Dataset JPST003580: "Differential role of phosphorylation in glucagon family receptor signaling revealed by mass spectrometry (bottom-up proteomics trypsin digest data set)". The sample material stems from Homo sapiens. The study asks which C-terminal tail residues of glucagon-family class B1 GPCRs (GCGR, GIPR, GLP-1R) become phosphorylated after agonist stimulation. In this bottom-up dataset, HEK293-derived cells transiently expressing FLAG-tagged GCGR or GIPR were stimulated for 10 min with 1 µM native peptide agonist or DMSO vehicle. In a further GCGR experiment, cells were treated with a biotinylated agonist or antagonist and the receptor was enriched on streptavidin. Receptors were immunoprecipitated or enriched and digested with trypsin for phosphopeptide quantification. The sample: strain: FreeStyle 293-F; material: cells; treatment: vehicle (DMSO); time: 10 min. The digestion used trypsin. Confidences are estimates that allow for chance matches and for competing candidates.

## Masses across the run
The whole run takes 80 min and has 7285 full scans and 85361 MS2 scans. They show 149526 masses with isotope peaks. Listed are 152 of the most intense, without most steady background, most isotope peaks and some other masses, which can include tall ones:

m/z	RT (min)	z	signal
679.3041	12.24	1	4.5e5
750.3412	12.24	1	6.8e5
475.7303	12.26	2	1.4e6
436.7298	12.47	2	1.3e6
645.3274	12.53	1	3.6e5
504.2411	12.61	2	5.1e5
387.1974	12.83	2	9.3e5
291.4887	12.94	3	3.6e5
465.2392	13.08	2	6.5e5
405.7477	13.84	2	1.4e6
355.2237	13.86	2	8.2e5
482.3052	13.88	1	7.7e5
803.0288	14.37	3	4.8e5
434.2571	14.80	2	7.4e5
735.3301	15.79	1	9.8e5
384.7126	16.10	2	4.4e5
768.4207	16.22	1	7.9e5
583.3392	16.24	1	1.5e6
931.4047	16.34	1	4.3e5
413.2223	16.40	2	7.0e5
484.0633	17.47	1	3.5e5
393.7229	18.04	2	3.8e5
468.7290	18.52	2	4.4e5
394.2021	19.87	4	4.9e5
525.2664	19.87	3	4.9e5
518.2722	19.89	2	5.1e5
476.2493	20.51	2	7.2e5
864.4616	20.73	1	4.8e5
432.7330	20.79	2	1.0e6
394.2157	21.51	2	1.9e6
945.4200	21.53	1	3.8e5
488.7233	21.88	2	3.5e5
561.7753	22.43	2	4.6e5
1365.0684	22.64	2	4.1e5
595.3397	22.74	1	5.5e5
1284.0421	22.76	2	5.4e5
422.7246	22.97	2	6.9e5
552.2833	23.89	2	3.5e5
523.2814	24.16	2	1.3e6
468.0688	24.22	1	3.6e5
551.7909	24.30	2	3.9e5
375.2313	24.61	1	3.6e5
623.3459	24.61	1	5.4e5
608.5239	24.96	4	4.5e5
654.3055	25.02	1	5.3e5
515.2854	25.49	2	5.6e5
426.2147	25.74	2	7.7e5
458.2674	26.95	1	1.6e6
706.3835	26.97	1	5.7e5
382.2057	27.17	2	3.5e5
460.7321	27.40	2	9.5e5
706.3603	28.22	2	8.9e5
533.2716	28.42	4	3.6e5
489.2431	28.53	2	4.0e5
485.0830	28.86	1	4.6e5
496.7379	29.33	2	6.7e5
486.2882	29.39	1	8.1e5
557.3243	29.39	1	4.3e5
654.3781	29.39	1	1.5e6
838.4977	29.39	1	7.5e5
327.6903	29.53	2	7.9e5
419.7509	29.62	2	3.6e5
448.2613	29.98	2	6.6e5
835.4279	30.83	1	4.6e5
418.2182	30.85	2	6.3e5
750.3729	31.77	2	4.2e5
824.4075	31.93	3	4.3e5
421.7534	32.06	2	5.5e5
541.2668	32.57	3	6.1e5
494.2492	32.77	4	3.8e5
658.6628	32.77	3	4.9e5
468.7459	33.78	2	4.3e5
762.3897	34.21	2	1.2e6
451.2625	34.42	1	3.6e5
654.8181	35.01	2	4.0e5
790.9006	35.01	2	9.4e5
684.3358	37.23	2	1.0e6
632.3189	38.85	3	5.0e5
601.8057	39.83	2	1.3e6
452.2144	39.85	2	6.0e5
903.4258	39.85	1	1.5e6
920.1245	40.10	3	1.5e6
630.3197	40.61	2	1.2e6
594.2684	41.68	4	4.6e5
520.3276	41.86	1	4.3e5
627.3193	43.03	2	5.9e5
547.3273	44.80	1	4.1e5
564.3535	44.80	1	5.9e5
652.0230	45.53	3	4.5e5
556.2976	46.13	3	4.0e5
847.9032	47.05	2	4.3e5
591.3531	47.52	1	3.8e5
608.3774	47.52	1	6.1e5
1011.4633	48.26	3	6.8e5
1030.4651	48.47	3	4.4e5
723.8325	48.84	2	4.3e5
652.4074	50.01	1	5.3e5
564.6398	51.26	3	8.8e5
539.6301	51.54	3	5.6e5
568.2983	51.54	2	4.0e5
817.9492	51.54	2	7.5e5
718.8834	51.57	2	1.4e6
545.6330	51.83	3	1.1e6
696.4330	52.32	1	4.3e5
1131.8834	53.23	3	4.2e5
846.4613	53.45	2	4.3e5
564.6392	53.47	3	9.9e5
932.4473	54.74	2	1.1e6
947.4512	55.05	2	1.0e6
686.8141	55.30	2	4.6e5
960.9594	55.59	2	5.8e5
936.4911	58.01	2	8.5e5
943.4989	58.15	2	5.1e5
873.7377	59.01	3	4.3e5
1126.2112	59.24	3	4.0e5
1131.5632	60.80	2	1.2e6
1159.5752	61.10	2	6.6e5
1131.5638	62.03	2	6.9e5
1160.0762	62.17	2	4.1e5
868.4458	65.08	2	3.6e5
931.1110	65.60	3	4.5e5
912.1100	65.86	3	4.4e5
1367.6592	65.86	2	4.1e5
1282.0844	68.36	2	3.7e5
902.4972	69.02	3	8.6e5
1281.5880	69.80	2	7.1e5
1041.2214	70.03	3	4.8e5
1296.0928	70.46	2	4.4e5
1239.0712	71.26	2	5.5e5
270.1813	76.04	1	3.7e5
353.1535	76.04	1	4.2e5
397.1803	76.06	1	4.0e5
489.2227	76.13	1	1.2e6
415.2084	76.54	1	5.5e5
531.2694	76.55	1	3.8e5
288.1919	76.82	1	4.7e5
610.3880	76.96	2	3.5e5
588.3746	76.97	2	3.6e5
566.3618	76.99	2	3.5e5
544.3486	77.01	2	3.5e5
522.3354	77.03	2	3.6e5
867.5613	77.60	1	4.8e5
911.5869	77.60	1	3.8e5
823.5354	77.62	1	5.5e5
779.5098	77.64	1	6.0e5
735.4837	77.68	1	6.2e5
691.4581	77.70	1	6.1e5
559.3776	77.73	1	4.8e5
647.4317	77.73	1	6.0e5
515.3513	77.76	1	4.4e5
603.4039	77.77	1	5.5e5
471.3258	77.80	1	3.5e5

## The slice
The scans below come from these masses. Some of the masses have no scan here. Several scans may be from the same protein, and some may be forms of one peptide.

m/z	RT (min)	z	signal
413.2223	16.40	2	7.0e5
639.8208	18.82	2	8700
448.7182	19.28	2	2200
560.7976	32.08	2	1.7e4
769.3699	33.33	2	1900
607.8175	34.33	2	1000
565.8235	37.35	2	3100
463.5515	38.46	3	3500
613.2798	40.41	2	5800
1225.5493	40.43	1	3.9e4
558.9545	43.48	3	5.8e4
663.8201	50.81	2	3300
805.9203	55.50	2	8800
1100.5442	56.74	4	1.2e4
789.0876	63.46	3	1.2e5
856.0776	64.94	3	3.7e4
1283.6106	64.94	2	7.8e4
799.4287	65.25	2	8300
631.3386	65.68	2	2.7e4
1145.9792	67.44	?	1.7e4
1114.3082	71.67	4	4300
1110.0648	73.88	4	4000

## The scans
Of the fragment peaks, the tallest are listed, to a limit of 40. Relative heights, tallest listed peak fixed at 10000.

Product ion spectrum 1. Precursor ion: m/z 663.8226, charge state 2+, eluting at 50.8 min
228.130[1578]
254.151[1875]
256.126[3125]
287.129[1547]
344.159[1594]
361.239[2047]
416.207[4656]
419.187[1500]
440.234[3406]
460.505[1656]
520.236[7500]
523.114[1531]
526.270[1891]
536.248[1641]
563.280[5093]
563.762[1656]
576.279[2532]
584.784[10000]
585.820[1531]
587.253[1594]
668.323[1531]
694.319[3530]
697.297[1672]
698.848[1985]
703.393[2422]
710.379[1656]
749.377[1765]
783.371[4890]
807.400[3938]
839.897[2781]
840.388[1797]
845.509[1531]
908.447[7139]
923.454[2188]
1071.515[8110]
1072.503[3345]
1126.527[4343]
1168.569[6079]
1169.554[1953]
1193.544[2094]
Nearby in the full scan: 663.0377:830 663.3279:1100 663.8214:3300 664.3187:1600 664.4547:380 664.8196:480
Labelled peaks:
584.784  y10++
1071.515  y9
520.236  b4
908.447  y8
1168.569  y10
563.280  y5
416.207  y4
807.400  y7
694.319  y6
256.126  b2
576.279  y10-NH3++
536.248  y9++
228.130  a2
419.187  b3
Sequence: (cam)-TPYTIMFGPDK
Chance of being right: 85%
From: Calnexin (CANX, P27824)

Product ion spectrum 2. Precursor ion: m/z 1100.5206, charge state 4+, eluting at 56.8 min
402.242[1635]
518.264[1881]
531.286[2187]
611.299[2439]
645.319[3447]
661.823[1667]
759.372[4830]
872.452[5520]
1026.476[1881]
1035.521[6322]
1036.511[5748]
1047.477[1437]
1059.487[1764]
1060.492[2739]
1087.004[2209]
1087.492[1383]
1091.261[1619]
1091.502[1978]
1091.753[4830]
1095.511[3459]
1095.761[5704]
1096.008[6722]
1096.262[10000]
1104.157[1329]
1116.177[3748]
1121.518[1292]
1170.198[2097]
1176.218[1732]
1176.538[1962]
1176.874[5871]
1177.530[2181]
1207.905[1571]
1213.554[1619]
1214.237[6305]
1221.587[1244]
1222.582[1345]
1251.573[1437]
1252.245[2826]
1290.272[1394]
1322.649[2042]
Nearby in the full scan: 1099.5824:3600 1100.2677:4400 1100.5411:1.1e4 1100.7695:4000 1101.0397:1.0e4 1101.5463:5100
Labelled peaks:
1096.262  parent-NH3++++
1096.008  parent-H2O++++
1035.521  y8
872.452  y7
759.372  y6
645.319  y5
611.299  y9++
531.286  y4
1322.649  y10
518.264  y8++
661.823  y10++
402.242  y3
1222.582  y9 iso1
1221.587  y9
Sequence: DTLM(ox)ISRTPEVTC(cam)VVVDVSQDDPEVQFTWYINNEQVR
Chance of being right: 60%

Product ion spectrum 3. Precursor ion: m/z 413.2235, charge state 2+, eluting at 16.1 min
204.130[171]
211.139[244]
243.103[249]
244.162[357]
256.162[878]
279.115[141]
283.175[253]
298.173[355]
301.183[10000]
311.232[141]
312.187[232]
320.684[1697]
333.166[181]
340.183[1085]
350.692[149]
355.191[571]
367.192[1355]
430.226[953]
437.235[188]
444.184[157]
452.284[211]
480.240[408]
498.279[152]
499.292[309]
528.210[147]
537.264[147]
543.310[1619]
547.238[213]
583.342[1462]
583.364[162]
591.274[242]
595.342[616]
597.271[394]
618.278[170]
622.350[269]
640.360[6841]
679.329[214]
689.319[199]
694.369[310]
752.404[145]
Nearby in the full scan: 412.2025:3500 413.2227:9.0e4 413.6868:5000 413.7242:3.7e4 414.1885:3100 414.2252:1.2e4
Labelled peaks:
301.183  y2
640.360  y5
320.684  y5++
543.310  y4
340.183  int(PLE)
430.226  y3
622.350  y5-H2O
283.175  y2-H2O
437.235  int(PLEP)
204.130  y1
Sequence: GQPLEPK(cam)
Chance of being right: 65%

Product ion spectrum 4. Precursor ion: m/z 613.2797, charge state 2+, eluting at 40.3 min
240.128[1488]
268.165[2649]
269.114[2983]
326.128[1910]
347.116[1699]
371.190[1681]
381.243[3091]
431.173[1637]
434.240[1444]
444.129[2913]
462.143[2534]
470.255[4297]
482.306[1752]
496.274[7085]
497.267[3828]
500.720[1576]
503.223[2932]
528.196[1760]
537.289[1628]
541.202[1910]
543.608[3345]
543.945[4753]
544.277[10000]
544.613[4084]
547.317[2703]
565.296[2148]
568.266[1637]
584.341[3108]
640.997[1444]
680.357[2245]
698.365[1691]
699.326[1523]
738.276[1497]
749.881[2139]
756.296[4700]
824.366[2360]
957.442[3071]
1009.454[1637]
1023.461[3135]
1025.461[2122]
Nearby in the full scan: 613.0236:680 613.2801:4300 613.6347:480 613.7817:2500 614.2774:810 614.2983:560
Labelled peaks:
496.274  int(PAVLD)
756.296  y7
470.255  b5
1023.461  y10
381.243  int(PAVL)
957.442  b10
269.114  y2
268.165  int(PAV)
680.357  b7-H2O
326.128  y3
528.196  y5
347.116  int(SDGS)
698.365  b7
371.190  b4
431.173  int(LDSD)
738.276  y7-H2O
Sequence: TTPAVLDSDGSY
Chance of being right: 99%

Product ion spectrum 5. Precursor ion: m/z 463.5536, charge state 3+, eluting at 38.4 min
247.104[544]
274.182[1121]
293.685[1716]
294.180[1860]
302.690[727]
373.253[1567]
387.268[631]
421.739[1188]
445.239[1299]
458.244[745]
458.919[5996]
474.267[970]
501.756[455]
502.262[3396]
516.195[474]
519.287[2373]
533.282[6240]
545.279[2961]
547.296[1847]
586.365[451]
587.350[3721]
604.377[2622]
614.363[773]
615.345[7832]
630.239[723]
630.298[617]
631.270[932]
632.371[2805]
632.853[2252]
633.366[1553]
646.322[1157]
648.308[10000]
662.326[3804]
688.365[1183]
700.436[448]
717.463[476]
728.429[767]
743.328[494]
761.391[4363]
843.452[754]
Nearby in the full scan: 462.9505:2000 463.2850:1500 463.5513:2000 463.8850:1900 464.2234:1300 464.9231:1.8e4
Labelled peaks:
545.279  y4
646.322  y5
458.244  y3
630.239  b5
743.328  b6
516.195  b4
Sequence: FHC(cam)ANLTSWPR
Chance of being right: 90%
From: Protein cereblon (CRBN, Q96SW2)

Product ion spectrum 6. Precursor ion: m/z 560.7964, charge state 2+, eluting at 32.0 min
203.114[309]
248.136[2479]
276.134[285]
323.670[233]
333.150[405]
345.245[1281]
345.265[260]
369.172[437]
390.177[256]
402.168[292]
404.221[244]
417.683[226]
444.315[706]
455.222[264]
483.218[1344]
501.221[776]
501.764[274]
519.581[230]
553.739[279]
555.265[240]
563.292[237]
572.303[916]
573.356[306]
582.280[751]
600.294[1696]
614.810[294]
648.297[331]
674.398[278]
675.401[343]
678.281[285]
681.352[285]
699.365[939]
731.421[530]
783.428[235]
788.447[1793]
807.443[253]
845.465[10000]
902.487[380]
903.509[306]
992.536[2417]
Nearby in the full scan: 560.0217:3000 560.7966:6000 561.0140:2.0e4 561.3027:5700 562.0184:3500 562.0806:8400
Labelled peaks:
845.465  y9
248.136  a3
788.447  y8
731.421  y7
333.150  b4
902.487  y10
276.134  b3
390.177  b5
Sequence: AFGGGTEVVVKG
Chance of being right: 90%

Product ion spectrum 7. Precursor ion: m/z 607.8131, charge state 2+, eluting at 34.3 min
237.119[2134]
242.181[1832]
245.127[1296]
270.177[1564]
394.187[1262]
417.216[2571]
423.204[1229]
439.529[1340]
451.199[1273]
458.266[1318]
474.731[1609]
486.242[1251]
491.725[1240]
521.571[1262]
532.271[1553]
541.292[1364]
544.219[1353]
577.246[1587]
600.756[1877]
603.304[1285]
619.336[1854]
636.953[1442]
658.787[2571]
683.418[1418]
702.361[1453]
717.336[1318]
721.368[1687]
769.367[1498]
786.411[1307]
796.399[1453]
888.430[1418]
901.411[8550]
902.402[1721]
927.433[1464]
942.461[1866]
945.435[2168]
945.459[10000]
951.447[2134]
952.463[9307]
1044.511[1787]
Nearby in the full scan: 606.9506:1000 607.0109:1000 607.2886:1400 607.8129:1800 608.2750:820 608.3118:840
Labelled peaks:
945.459  y8
1044.511  y9
270.177  b2
927.433  y8-H2O
702.361  y6
888.430  y7
486.242  b8++
Sequence: (cam)-IVGWYHTGPK
Chance of being right: 75%
From: 26S proteasome non-ATPase regulatory subunit 7 (PSMD7, P51665), if the peptide is right

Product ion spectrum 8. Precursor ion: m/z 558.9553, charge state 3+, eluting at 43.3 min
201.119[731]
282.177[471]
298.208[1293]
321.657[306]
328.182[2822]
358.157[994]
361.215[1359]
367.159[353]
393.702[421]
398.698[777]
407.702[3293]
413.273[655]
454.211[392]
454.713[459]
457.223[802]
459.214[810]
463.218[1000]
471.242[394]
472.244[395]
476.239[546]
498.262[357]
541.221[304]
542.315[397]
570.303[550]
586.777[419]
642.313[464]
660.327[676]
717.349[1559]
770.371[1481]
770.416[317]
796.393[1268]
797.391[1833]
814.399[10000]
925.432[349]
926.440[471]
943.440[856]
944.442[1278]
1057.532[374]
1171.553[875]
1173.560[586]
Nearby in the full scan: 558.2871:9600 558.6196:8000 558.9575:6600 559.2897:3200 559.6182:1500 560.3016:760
Labelled peaks: -
Sequence: unassigned

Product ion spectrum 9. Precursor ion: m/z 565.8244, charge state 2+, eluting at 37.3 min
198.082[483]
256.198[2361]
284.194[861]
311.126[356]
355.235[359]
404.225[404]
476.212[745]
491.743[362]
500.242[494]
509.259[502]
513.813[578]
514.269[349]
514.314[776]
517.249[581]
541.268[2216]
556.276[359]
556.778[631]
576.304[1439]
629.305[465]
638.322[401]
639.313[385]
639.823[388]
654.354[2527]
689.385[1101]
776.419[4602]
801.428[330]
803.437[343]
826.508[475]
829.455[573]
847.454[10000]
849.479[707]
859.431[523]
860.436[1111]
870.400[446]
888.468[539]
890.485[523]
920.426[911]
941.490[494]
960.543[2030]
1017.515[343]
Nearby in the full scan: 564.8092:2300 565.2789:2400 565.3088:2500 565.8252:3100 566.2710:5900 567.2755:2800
Labelled peaks:
847.454  y8
776.419  y7
256.198  a2
960.543  y9
576.304  y5
689.385  y6
284.194  b2
Sequence: (cam)-LLASINSTVR
Chance of being right: 85%
From: DNA damage-binding protein 1 (DDB1, Q16531)

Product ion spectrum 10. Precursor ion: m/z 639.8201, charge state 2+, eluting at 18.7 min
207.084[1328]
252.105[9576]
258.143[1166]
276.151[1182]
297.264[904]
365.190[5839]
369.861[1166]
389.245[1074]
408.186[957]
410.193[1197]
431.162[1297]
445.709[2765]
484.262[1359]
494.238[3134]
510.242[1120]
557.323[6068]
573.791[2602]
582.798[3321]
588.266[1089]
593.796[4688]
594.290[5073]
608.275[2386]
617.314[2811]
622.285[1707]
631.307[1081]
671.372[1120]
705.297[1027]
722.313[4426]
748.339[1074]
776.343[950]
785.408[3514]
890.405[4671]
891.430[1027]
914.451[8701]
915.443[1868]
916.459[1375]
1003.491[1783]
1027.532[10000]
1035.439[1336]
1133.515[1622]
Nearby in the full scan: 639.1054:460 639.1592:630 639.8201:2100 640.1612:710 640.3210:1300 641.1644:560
Labelled peaks:
1027.532  y8
252.105  b2
914.451  y7
365.190  b3
890.405  b7
785.408  y6
494.238  b4
445.709  b7++
1003.491  b8
622.285  b5
631.307  parent-NH3++
389.245  y3
Sequence: HNIEQHMITR
Chance of being right: 65%
Not ruled out: HNEIQHMITR (confidence 10%)
These differ by one swap of neighbours.

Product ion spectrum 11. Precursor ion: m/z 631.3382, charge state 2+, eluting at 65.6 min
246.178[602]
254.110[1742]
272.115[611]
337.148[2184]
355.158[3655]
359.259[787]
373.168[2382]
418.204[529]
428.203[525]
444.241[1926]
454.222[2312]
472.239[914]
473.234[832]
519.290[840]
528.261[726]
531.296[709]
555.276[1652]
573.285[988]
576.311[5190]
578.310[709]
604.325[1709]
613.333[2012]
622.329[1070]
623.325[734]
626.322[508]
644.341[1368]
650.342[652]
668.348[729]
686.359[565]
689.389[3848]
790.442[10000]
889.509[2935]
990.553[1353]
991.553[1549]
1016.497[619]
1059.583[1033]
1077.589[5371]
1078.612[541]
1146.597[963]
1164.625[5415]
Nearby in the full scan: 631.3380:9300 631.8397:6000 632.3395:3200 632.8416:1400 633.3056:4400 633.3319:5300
Labelled peaks:
790.442  y7
1164.625  y11
1077.589  y10
576.311  y5
689.389  y6
355.158  b4-H2O
889.509  y8
373.168  b4
454.222  b5-H2O
444.241  a5
254.110  b3-H2O
555.276  b6-H2O
991.553  y9 iso1
990.553  y9
622.329  parent-H2O++
1059.583  y10-H2O
573.285  b6
1146.597  y11-H2O
472.239  b5
519.290  y4
359.259  y3
668.348  b7-H2O
1016.497  b10
246.178  y2
686.359  b7
Sequence: PSSTVTLGC(cam)LVK
Chance of being right: 99%

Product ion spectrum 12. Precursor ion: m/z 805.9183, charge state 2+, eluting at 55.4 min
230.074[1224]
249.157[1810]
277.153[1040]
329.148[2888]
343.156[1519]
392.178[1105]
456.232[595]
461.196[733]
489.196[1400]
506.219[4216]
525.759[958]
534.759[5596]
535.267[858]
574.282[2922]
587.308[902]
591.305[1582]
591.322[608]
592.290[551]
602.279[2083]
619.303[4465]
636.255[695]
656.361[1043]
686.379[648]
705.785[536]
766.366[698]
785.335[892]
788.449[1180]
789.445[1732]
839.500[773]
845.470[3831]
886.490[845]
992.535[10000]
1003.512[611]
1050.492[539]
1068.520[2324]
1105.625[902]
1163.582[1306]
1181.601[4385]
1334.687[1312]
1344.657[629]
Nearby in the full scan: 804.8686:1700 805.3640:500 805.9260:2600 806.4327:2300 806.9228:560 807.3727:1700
Labelled peaks:
992.535  y9
619.303  b5
506.219  b4
602.279  b5-NH3
249.157  a2
343.156  int(LDN)
489.196  b4-NH3
1334.687  y12
392.178  b3
277.153  b2
1105.625  y10
Sequence: YLDNLSTSQLSLEK
Chance of being right: 50%
From: Serine/threonine-protein kinase Nek10 (NEK10, Q6ZWH5), if the peptide is right

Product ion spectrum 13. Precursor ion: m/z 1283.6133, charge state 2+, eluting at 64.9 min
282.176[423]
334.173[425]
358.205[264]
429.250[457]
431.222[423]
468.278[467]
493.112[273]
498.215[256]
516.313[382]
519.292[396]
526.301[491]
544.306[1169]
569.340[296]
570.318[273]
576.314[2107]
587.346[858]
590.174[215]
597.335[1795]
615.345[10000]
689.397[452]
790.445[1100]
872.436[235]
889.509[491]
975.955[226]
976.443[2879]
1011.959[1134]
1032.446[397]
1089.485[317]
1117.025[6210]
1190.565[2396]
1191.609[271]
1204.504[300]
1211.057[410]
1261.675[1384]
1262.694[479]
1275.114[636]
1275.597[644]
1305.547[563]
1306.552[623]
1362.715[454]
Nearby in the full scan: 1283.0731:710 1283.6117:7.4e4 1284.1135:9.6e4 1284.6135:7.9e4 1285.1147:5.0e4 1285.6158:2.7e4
Against scan 11, the neutral mass is about 1304.55 Da heavier. Shared peaks include that scan's y4, y5, y6, y7 and y8.
Labelled peaks:
615.345  b6
1117.025  y21++
976.443  y18++
1190.565  y22++
576.314  y5
597.335  b6-H2O
1261.675  y12
544.306  b5
1011.959  y19++
790.445  y7
587.346  a6
1275.114  parent-NH3++
1306.552  b12 iso1
1305.547  b12
526.301  b5-H2O
889.509  y8
429.250  int(FPLA)
1362.715  y13
689.397  y6
334.173  b3
282.176  int(PLA)
431.222  b4
1032.446  b9
519.292  y4
516.313  a5
1089.485  b10
1204.504  b11
493.112  int(C(cam)C(cam)GD)
872.436  b8
Sequence: SVFPLAPC(cam)C(cam)GDTPSSTVTLGC(cam)LVK
Chance of being right: 99%

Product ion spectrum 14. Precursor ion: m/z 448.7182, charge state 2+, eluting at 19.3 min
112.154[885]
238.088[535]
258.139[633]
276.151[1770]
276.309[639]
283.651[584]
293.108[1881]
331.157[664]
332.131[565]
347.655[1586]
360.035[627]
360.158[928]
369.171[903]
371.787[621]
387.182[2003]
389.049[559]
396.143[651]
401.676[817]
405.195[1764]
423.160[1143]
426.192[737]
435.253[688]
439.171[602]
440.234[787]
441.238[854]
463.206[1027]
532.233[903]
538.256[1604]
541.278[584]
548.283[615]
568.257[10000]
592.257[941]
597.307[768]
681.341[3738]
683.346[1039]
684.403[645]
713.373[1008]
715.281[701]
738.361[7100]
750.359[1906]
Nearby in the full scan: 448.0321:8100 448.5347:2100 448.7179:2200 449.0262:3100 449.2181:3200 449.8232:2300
Labelled peaks:
568.257  y4
738.361  y6
681.341  y5
387.182  y3-H2O
293.108  int(YE)
276.151  y2
405.195  y3
Sequence: (cam)-TGIYEEK
Chance of being right: 85%
From: Calnexin (CANX, P27824)

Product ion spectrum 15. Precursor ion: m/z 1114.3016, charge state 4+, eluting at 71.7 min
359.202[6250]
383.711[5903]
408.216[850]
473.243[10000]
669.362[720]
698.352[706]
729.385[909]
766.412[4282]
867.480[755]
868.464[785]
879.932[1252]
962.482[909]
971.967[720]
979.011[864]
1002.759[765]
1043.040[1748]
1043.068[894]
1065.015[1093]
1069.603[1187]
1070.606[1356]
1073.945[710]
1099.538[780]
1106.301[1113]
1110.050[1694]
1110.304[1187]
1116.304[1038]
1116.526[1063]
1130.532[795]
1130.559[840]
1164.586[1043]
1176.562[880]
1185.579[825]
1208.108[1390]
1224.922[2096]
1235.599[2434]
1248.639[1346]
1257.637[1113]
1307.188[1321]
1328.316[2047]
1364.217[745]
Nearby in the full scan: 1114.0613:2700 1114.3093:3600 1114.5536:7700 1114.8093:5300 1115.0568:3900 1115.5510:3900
Labelled peaks:
473.243  y4
359.202  y3
383.711  y7++
766.412  y7
1235.599  y23++
1110.050  parent-NH3++++
1208.108  b21++
1070.606  b9 iso1
1248.639  b22-H2O++
1307.188  b23++
879.932  b15++
1069.603  b9
1110.304  parent-NH3++++ iso1
1257.637  b22++
1164.586  b20++
729.385  b6
962.482  y18-NH3++
867.480  y8
1364.217  b24++
669.362  y6
Sequence: THLYTLILNPDNSFEILVDQ(deam)SVVNSGNLLNDM(ox)TPPVNPSR
Chance of being right: 25%
Not ruled out: THLYTLILNPDN(deam)SFEILVDQSVVNSGNLLNDM(ox)TPPVNPSR (confidence 20%)
The fragments leave the site open.
From: Calnexin (CANX, P27824), if the peptide is right

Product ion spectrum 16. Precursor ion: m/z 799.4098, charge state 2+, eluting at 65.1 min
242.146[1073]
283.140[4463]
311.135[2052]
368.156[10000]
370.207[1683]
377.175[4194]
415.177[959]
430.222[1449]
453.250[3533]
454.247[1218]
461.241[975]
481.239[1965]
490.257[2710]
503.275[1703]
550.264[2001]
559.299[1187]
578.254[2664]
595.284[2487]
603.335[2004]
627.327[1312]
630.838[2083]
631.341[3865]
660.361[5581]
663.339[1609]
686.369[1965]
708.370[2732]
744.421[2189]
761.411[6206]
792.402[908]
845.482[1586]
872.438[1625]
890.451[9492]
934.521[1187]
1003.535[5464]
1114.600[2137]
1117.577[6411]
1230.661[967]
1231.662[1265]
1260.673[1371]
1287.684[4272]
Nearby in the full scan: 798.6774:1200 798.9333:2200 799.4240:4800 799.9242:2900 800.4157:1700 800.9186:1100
Labelled peaks:
368.156  b3
890.451  y8
1117.577  y10
761.411  y7
660.361  y6
1003.535  y9
283.140  a2
1287.684  y12
377.175  y3
453.250  a4
708.370  b6
490.257  y4
578.254  b5-NH3
595.284  b5
311.135  b2
603.335  y5
481.239  b4
872.438  y8-H2O
1231.662  y11 iso1
559.299  y10++
1230.661  y11
Sequence: YFGLNIETGLLSDR
Chance of being right: 99%
From: DNA damage-binding protein 1 (DDB1, Q16531)

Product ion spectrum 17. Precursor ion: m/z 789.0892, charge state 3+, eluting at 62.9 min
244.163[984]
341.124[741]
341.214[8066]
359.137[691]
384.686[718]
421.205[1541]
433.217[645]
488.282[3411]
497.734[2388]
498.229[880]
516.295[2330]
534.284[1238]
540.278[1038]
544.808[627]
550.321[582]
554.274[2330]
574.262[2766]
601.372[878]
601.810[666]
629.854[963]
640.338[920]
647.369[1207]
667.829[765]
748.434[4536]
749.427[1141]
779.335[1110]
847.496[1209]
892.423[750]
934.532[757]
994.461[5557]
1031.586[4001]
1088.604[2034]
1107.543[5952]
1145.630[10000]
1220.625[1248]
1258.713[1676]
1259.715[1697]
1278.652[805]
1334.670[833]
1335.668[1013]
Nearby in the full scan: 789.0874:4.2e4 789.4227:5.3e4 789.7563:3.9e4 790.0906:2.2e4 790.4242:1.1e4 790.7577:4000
Labelled peaks:
1145.630  b10
1107.543  y10
1088.604  b9
1259.715  b11 iso1
1258.713  b11
1220.625  y11
749.427  y7
629.854  b11++
544.808  b9++
Sequence: QMLLFLKDVGIEDNQLGAFLT
Chance of being right: 45%
From: Transcription termination factor 3, mitochondrial (MTERF3, Q96E29), if the peptide is right

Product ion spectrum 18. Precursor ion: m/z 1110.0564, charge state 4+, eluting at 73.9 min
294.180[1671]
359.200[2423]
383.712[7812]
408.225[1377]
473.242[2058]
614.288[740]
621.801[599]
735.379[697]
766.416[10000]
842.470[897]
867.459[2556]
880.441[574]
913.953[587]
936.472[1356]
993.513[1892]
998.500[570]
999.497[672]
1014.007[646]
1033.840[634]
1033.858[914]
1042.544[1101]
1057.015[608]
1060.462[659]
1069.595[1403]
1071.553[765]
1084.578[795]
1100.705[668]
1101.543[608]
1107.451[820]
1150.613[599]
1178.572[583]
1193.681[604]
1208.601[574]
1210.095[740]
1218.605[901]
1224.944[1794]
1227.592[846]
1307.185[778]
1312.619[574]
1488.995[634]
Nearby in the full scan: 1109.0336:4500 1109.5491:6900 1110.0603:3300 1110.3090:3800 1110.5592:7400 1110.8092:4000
Labelled peaks:
766.416  y7
383.712  y7++
867.459  y8
359.200  y3
473.242  y4
294.180  int(PPV)
1069.595  b9
936.472  b16++
1042.544  b18++
842.470  b7
614.288  y11++
999.497  y9 iso1
998.500  y9
Sequence: THLYTLILNPDNSFEILVDQSVVNSGNLLNDMTPPVNPSR
Chance of being right: 90%
From: Calnexin (CANX, P27824)

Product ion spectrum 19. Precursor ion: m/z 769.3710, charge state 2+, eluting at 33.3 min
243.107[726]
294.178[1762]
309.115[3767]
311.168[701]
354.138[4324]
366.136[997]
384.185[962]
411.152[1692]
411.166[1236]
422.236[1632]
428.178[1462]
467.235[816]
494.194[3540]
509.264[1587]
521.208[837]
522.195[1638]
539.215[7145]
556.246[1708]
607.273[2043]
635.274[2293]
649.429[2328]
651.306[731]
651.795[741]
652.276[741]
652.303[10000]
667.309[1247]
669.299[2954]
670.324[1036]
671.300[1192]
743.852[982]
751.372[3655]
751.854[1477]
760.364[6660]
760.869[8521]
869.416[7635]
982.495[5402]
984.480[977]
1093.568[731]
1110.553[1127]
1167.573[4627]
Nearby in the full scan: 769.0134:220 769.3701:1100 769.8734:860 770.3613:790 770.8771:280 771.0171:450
Labelled peaks:
652.303  b6-NH3
760.869  parent-H2O++ iso1
869.416  y8
539.215  b5-NH3
760.364  parent-H2O++
982.495  y9
1167.573  y11
354.138  b3-NH3
751.372  b7-NH3
669.299  y6
294.178  y2
556.246  b5
422.236  y4
509.264  y5
1110.553  y10
652.276  y6-NH3
243.107  b2
Sequence: (cam)-QGQGQLVTC(cam)SGAFK
Chance of being right: 45%
From: DNA damage-binding protein 1 (DDB1, Q16531), if the peptide is right

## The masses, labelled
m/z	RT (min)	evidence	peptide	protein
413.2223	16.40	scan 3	GQPLEPK(cam) (uncertain)	-
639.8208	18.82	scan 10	HNIEQHMITR (uncertain)	-
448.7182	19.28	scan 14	(cam)-TGIYEEK	CANX
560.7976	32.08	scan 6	AFGGGTEVVVKG	-
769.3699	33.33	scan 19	(cam)-QGQGQLVTC(cam)SGAFK (only a guess)	DDB1, if the peptide is right
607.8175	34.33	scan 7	(cam)-IVGWYHTGPK (uncertain)	PSMD7, if the peptide is right
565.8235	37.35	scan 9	(cam)-LLASINSTVR	DDB1
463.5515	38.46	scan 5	FHC(cam)ANLTSWPR	CRBN
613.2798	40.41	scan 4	TTPAVLDSDGSY	-
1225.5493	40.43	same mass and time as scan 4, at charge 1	TTPAVLDSDGSY	-
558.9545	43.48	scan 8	unlabelled	-
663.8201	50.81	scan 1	(cam)-TPYTIMFGPDK	CANX
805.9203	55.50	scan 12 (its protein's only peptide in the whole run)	YLDNLSTSQLSLEK (uncertain)	NEK10, if the peptide is right (rests on one peptide)
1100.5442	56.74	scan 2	DTLM(ox)ISRTPEVTC(cam)VVVDVSQDDPEVQFTWYINNEQVR (uncertain)	-
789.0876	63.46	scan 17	QMLLFLKDVGIEDNQLGAFLT (only a guess)	MTERF3, if the peptide is right
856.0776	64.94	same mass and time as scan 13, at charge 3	SVFPLAPC(cam)C(cam)GDTPSSTVTLGC(cam)LVK	-
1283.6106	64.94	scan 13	SVFPLAPC(cam)C(cam)GDTPSSTVTLGC(cam)LVK	-
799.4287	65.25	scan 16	YFGLNIETGLLSDR	DDB1
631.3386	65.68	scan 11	PSSTVTLGC(cam)LVK	-
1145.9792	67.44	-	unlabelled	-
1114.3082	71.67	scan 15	THLYTLILNPDNSFEILVDQ(deam)SVVNSGNLLNDM(ox)TPPVNPSR (only a guess)	CANX, if the peptide is right
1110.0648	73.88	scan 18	THLYTLILNPDNSFEILVDQSVVNSGNLLNDMTPPVNPSR	CANX

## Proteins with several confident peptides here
- Scans 1, 14 and 18: 3 peptides of Calnexin (CANX, P27824). These scans cover residues 183-193, 211-217 and 235-274 of its 592 residues. Scan 15 may belong here too.
- Scans 9 and 16: 2 peptides of DNA damage-binding protein 1 (DDB1, Q16531). These scans cover residues 613-626 and 880-889 of its 1140 residues. Scan 19 may belong here too.